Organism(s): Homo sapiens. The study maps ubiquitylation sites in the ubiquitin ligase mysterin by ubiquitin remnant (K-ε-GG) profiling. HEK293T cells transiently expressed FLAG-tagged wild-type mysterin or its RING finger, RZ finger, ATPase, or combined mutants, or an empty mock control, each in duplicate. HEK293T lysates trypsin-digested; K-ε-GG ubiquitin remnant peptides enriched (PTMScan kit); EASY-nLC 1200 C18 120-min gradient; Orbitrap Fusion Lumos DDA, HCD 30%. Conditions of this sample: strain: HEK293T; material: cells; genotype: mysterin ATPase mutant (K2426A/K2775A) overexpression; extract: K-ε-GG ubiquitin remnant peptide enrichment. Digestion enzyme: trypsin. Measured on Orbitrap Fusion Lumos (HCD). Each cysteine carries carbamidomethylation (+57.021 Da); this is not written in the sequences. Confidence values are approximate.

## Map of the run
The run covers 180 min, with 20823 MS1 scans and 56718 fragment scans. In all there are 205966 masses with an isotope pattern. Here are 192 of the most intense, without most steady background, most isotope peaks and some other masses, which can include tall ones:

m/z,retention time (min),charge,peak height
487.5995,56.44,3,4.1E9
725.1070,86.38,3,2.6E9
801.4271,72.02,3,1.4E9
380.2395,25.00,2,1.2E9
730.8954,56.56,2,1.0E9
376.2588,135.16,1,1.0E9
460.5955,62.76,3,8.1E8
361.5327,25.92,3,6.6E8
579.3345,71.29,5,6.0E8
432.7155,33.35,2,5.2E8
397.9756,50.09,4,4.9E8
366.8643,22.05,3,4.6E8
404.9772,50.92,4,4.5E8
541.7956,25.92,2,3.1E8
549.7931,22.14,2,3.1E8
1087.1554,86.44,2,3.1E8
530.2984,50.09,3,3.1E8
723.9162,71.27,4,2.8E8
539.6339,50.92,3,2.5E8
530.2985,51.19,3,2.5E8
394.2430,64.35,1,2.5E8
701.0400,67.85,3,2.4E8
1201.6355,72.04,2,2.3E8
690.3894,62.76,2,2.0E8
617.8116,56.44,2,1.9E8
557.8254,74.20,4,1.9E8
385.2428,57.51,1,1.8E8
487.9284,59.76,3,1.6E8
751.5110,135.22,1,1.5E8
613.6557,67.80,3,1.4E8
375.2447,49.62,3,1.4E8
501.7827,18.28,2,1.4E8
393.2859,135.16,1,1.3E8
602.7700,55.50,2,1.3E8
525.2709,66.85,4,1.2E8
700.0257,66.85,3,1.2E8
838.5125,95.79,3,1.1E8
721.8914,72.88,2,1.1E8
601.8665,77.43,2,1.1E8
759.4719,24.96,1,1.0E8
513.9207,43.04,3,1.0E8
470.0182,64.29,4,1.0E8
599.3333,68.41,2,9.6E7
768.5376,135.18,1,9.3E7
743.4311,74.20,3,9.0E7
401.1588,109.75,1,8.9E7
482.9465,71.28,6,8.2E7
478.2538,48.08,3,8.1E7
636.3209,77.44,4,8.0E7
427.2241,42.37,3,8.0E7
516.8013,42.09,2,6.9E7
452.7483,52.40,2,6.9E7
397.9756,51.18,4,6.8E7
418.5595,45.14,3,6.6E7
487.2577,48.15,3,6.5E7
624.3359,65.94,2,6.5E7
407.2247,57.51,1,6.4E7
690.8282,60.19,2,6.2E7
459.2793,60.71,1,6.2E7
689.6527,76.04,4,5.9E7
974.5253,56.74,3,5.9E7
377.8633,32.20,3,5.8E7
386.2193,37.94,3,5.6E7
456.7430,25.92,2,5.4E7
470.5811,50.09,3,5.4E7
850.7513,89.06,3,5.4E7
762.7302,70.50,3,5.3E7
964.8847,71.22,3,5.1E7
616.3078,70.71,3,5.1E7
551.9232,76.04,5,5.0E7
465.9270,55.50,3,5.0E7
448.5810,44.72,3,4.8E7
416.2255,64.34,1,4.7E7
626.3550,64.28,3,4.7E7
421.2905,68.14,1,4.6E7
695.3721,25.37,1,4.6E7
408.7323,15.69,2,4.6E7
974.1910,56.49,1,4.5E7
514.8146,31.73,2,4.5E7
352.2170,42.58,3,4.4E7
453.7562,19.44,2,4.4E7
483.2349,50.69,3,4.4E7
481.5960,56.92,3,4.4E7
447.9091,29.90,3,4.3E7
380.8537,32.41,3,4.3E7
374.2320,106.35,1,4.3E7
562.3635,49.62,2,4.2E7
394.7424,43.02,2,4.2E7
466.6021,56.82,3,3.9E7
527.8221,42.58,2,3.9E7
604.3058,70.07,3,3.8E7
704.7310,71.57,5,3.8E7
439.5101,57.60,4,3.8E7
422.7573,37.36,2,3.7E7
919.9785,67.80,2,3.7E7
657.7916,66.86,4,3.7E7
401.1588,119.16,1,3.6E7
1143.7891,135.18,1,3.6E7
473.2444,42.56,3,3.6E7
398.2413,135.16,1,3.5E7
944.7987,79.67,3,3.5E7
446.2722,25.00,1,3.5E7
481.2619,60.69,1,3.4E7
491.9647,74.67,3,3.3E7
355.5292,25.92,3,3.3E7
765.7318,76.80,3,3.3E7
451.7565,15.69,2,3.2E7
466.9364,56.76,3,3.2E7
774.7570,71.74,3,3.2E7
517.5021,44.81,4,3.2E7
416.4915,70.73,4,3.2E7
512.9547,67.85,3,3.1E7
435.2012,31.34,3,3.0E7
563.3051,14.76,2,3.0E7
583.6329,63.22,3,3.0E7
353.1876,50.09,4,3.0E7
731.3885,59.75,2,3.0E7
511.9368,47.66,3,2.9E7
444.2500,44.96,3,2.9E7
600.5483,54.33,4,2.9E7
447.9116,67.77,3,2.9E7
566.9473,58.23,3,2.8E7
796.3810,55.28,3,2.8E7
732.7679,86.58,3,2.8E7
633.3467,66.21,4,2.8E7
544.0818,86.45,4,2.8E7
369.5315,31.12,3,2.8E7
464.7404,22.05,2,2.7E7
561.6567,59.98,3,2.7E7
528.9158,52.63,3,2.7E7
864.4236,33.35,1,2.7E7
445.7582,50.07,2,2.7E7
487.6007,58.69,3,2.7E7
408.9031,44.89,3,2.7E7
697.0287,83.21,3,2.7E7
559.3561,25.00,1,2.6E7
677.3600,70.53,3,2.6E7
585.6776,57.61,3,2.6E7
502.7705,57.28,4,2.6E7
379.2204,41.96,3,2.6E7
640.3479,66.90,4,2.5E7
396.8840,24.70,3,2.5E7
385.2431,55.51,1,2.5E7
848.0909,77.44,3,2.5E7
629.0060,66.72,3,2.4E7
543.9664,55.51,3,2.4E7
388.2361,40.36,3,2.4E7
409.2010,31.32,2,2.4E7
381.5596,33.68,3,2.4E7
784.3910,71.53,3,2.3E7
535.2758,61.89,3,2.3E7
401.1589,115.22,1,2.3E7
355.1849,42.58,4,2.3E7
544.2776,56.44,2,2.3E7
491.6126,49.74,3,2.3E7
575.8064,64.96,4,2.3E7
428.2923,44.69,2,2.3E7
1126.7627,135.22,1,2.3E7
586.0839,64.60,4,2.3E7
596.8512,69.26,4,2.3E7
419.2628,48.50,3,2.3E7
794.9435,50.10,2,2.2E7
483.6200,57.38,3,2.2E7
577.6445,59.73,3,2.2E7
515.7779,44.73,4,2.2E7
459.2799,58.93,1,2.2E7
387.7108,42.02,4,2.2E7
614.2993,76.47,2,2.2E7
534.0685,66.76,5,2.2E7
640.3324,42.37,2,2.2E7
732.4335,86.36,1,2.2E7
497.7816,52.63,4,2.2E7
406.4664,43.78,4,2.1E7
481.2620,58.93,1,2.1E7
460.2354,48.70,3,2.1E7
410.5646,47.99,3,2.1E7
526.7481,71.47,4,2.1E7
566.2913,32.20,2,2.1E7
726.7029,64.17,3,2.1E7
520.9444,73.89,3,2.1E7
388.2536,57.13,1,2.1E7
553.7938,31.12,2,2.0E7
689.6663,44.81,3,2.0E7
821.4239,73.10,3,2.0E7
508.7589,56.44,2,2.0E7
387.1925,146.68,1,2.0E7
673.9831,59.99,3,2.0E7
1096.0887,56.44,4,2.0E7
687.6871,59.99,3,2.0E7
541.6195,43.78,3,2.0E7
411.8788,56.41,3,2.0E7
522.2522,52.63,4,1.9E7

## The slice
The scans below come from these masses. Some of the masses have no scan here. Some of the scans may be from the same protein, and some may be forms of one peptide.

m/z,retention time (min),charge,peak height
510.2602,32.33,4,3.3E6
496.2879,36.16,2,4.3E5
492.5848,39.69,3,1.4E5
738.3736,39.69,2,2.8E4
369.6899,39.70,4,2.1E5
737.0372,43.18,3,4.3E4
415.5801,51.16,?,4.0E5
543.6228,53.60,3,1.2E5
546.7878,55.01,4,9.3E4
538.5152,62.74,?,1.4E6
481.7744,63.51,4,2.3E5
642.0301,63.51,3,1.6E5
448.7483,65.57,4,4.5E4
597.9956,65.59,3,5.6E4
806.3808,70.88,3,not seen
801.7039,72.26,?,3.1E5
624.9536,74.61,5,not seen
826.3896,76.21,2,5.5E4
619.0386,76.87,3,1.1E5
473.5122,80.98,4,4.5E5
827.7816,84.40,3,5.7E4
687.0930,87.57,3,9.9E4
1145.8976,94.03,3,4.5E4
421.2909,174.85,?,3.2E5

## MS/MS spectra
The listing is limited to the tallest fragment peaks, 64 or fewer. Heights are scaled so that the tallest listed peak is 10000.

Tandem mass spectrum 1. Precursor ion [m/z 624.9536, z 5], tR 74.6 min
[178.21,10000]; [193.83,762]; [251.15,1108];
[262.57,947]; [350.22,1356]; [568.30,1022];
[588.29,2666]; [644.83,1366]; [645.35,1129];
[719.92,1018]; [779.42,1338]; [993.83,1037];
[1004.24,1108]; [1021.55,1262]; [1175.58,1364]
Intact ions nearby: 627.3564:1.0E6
Rank 1: IHVILAQK(gg)LQHINPLLPACLNKEESK
Probability correct: 60%
Competing matches: n/a
Protein: Mini-chromosome maintenance complex-binding protein (MCMBP, Q9BTE3), if the peptide is right
Annotated peaks: 588.29 y10++ | 644.83 y11++ | 1175.58 y10+ | 350.22 b3+ | 251.15 b2+

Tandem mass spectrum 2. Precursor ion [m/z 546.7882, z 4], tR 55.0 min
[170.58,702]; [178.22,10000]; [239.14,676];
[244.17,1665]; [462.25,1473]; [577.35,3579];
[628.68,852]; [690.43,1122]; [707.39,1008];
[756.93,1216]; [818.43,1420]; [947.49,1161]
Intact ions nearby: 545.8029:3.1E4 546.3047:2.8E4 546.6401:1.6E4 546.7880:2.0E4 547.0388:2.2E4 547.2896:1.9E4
Rank 1: NEK(gg)GEVEQEKLDKIWPK
Probability correct: 55%
Competing matches: n/a
Protein: Plasma membrane calcium-transporting ATPase 4 (ATP2B4, P23634), if the peptide is right
Annotated peaks: 244.17 y2+ | 756.93 y12++ | 707.39 y11++

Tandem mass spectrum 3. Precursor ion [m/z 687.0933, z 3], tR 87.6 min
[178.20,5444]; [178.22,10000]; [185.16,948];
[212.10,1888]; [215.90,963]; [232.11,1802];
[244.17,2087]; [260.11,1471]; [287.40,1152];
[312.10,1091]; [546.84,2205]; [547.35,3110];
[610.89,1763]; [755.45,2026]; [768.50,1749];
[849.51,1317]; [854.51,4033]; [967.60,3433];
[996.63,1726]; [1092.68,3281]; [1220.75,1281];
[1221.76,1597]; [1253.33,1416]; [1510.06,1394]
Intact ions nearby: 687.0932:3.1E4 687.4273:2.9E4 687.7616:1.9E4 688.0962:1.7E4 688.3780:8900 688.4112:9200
Rank 1: GLEKAKVIQPDGVLLLLPR
Probability correct: 60%
Competing matches: n/a
Protein: 5-taurinomethyluridine-[tRNA] synthase subunit MTO1, mitochondrial (MTO1, Q9Y2Z2), if the peptide is right
Annotated peaks: 967.60 b9+ | 1092.68 y10+ | 546.84 y10++ | 1221.76 y11+ isotope | 1220.75 y11+

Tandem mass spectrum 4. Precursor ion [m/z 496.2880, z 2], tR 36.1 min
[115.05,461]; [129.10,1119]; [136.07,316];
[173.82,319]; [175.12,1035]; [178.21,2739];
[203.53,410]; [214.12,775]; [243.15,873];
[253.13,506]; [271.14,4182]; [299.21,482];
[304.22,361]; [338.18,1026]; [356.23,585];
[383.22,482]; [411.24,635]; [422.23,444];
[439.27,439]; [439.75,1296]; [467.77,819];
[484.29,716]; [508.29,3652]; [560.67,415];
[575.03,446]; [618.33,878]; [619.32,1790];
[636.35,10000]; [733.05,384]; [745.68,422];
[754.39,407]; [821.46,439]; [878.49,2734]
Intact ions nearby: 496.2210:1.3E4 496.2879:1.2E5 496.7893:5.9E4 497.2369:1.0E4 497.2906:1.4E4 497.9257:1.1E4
Rank 1: LK(gg)QGLYR
Probability correct: 99%
Competing matches: n/a
Protein: ATP-citrate synthase (ACLY, P53396)
Annotated peaks: 636.35 y5+ | 508.29 y4+ | 878.49 y6+ | 619.32 y5-NH3+ | 439.75 y6++ | 175.12 y1+ | 338.18 y2+ | 484.29 b3+ | 356.23 b2+ | 136.07 imm Y

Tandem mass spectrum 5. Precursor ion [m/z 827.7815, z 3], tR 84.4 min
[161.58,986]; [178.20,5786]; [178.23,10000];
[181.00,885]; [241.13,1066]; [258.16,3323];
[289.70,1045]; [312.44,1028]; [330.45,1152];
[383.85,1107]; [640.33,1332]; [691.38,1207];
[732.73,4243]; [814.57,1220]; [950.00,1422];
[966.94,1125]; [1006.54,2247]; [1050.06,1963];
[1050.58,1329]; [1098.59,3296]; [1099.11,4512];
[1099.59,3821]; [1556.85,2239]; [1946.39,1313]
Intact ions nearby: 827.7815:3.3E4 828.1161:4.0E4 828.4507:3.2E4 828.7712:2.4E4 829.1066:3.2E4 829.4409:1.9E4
Rank 1: WVPSLNEVPLHYLK(gg)PNSFVK
Probability correct: 80%
Competing matches: WVPSLNEVPLHYLKPNSFVK(gg) 10%
The site of the modification is ambiguous.
Protein: Mini-chromosome maintenance complex-binding protein (MCMBP, Q9BTE3)
Annotated peaks, assuming the first: 732.73 y18+++ | 258.16 a2+ | 1098.59 y18++ | 1006.54 y16++ | 1556.85 y12+ | 1050.06 y17++ | 950.00 y15++ | 691.38 y6+

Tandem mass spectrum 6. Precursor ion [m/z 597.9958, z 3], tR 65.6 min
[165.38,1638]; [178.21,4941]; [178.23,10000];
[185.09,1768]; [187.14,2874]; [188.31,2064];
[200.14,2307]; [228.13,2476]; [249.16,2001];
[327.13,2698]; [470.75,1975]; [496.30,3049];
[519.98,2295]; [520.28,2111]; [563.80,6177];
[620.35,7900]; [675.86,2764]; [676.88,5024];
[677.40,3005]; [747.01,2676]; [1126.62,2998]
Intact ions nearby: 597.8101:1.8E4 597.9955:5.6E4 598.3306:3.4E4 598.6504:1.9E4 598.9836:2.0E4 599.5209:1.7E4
Rank 1: DPNLLLSVSK(gg)DHALR
Probability correct: 99%
Competing matches: n/a
Protein: Polycomb protein EED (EED, O75530)
Annotated peaks: 620.35 y10++ | 563.80 y9++ | 676.88 y11++ | 496.30 y4+ | 1126.62 y9+ | 327.13 b3+ | 228.13 int NL | 200.14 int NL-CO | 520.28 y8++ | 470.75 y7++ | 185.09 a2+

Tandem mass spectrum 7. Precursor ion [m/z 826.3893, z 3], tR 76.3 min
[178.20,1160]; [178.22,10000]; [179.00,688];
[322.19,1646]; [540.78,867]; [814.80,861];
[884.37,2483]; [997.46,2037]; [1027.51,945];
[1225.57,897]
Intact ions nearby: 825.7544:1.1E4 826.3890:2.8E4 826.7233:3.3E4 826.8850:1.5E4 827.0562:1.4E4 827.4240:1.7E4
Rank 1: EMYK(gg)TDLEKDIISDTSGDFR
Probability correct: 60%
Competing matches: EMYKTDLEK(gg)DIISDTSGDFR 30%
The site of the modification is ambiguous.
Protein: Annexin A2 (ANXA2, P07355) (or a close relative)
Annotated peaks, assuming the first: 884.37 y8+ | 997.46 y9+ | 322.19 y2+ | 1027.51 y17++ | 1225.57 y11+

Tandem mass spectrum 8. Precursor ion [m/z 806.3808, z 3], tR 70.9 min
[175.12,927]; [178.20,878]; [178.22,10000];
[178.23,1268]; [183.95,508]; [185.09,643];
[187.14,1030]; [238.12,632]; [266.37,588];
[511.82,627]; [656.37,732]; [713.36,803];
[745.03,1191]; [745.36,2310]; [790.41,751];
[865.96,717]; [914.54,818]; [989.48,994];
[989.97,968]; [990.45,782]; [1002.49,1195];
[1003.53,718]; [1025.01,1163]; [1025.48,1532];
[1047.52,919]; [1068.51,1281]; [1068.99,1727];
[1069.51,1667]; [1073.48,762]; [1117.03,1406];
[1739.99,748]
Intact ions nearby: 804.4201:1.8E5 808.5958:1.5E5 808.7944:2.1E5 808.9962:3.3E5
Rank 1: (ac)-AAPSAGSWSTFQHK(gg)ELMAADR
Probability correct: 90%
Competing matches: n/a
Protein: Caspase-2 (CASP2, P42575)
Annotated peaks: 1117.03 y19++ | 1068.51 y18++ | 989.48 y16++ | 175.12 y1+ | 1047.52 y8+ | 185.09 b2+

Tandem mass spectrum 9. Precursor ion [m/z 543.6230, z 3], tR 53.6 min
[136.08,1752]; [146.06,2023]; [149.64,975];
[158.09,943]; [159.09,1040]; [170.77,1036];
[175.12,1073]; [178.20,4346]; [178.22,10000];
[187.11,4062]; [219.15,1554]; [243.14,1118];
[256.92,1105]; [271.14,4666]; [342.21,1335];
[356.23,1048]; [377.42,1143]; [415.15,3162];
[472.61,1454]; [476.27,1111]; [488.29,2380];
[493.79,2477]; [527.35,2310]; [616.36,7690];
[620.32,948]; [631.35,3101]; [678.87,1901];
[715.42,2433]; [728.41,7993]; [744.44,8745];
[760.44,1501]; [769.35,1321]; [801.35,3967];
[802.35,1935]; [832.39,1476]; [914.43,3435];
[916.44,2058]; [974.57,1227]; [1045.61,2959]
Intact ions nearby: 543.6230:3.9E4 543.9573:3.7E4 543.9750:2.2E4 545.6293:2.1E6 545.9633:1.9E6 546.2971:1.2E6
Rank 1: (ac)-MVDREQLVQK(gg)AR
Probability correct: 99%
Competing matches: n/a
Protein: 14-3-3 protein gamma (YWHAG, P61981)
Annotated peaks: 728.41 y11++ | 616.36 y4+ | 801.35 b6+ | 914.43 b7+ | 715.42 y5+ | 488.29 y3+ | 146.06 a1+ | 678.87 y10++ | 175.12 y1+ | 158.09 y1-NH3+

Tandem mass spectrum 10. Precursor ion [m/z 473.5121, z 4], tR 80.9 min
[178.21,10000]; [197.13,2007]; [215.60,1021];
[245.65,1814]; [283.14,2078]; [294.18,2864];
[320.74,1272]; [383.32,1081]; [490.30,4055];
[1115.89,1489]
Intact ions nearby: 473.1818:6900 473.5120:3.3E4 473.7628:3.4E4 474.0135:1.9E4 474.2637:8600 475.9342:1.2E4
Rank 1: FYWGHK(gg)EILIPVFK
Probability correct: 60%
Competing matches: n/a
Protein: ATP-citrate synthase (ACLY, P53396), if the peptide is right
Annotated peaks: 490.30 y4+ | 294.18 y2+ | 283.14 a2+ | 197.13 y3++ | 245.65 y4++

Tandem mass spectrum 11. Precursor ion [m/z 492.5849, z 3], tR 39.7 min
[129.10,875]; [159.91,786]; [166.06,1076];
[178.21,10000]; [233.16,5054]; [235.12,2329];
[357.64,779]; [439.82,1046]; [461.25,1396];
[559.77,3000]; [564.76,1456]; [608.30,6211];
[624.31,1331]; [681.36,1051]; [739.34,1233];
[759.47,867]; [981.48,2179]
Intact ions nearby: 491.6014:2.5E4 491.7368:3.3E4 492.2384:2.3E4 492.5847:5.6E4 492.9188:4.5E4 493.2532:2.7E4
Rank 1: FIPHK(gg)DYTANR
Probability correct: 99%
Competing matches: n/a
Protein: Mini-chromosome maintenance complex-binding protein (MCMBP, Q9BTE3)
Annotated peaks: 608.30 y9++ | 233.16 a2+ | 559.77 y8++ | 235.12 int PH | 981.48 y7+ | 461.25 y4+ | 624.31 y5+ | 739.34 y6+

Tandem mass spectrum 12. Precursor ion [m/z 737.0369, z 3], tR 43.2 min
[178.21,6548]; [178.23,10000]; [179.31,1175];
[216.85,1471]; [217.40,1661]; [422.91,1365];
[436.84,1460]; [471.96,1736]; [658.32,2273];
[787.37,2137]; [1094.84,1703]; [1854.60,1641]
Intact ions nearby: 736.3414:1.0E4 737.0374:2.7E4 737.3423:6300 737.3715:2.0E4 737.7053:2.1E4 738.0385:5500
Rank 1: TK(gg)LHQLSGSDQLESTAHSR
Probability correct: 60%
Competing matches: n/a
Protein: C-Jun-amino-terminal kinase-interacting protein 4 (SPAG9, O60271), if the peptide is right
Annotated peaks: 658.32 y6+ | 787.37 y7+

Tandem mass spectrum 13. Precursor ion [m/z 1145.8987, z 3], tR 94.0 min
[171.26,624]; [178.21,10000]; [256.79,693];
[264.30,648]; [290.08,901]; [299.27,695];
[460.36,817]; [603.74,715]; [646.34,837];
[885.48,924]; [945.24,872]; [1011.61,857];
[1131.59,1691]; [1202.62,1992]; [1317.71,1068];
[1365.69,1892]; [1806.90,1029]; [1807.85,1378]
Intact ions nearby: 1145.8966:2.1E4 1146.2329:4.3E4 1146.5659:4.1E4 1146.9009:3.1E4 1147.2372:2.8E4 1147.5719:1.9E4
Rank 1: ECVGK(gg)TVTLQGNLDPCALYASEEEIGQLVK
Probability correct: 60%
Competing matches: n/a
Protein: Uroporphyrinogen decarboxylase (UROD, P06132), if the peptide is right
Annotated peaks: 1202.62 y11+ | 1365.69 y12+ | 1131.59 y10+ | 1806.90 y16+ | 290.08 b2+

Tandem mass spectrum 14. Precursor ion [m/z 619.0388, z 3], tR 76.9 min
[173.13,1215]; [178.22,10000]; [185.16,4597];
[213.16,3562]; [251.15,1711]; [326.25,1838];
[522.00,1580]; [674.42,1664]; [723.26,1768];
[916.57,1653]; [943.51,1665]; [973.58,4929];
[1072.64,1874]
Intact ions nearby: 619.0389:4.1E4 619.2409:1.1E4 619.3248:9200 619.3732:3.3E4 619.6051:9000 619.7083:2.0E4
Rank 1: LVLLGESAVGK(gg)SSLVLR
Probability correct: 90%
Competing matches: n/a
Protein: Ras-related protein Rab-5C (RAB5C, P51148) (or a close relative)
Annotated peaks: 973.58 y8+ | 185.16 a2+ | 213.16 b2+ | 1072.64 y9+ | 326.25 b3+ | 674.42 y6+ | 916.57 y7+

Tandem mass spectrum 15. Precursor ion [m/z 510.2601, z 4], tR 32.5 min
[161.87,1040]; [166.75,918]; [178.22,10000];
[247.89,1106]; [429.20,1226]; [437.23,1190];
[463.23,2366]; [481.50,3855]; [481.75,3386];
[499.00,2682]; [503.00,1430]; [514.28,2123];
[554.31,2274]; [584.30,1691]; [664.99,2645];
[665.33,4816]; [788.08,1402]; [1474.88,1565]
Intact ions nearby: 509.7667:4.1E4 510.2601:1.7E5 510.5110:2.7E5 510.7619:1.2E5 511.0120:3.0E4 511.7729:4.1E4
Rank 1: unassigned

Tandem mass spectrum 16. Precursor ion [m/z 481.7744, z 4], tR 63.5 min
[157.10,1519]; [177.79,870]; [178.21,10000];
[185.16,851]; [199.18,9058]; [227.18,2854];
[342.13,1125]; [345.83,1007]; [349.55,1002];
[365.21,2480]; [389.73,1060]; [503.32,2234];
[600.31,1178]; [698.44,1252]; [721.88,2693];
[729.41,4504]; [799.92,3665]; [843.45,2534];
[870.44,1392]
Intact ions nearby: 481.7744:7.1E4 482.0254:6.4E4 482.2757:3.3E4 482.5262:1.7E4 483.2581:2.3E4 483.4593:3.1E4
Rank 1: LLVGVDEK(gg)LNPEDIKK
Probability correct: 90%
Competing matches: n/a
Protein: ATP-citrate synthase (ACLY, P53396)
Annotated peaks: 199.18 a2+ | 729.41 y6+ | 799.92 y13++ | 227.18 b2+ | 721.88 y11++ | 843.45 y7+ | 365.21 y6++ | 503.32 y4+ | 157.10 int VG | 342.13 int PED

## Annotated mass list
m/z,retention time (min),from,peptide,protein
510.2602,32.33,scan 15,unlabelled,-
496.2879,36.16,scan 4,LK(gg)QGLYR,ACLY
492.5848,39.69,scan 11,FIPHK(gg)DYTANR,MCMBP
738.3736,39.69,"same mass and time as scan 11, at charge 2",FIPHK(gg)DYTANR,MCMBP
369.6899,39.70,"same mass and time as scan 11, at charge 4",FIPHK(gg)DYTANR,MCMBP
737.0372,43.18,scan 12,TK(gg)LHQLSGSDQLESTAHSR (uncertain),"SPAG9, if the peptide is right"
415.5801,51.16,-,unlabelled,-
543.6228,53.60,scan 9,(ac)-MVDREQLVQK(gg)AR,YWHAG
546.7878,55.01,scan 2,NEK(gg)GEVEQEKLDKIWPK (uncertain),"ATP2B4, if the peptide is right"
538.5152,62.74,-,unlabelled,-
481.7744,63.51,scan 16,LLVGVDEK(gg)LNPEDIKK,ACLY
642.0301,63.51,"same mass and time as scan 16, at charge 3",LLVGVDEK(gg)LNPEDIKK,ACLY
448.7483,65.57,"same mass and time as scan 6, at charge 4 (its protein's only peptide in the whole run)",DPNLLLSVSK(gg)DHALR,EED (rests on one peptide)
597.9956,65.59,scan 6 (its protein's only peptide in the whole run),DPNLLLSVSK(gg)DHALR,EED (rests on one peptide)
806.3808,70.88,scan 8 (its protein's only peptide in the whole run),(ac)-AAPSAGSWSTFQHK(gg)ELMAADR,CASP2 (rests on one peptide)
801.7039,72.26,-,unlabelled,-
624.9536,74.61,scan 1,IHVILAQK(gg)LQHINPLLPACLNKEESK (uncertain),"MCMBP, if the peptide is right"
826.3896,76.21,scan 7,EMYK(gg)TDLEKDIISDTSGDFR (site uncertain),ANXA2 (or a close relative)
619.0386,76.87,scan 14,LVLLGESAVGK(gg)SSLVLR,RAB5C (or a close relative)
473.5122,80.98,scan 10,FYWGHK(gg)EILIPVFK (uncertain),"ACLY, if the peptide is right"
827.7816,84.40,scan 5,WVPSLNEVPLHYLK(gg)PNSFVK (site uncertain),MCMBP
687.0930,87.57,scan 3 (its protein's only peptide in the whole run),GLEKAKVIQPDGVLLLLPR (uncertain),"MTO1, if the peptide is right (rests on one peptide)"
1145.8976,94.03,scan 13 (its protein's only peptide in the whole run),ECVGK(gg)TVTLQGNLDPCALYASEEEIGQLVK (uncertain),"UROD, if the peptide is right (rests on one peptide)"
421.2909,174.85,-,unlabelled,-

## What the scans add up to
- Scans 4 and 16: 2 peptides of ATP-citrate synthase (ACLY, P53396). These scans cover residues 152-167 and 1079-1085 of its 1101 residues. Scan 10 may belong here too.
- Scans 5 and 11: 2 peptides of Mini-chromosome maintenance complex-binding protein (MCMBP, Q9BTE3). These scans cover residues 48-67 and 432-442 of its 642 residues. Scan 1 may belong here too.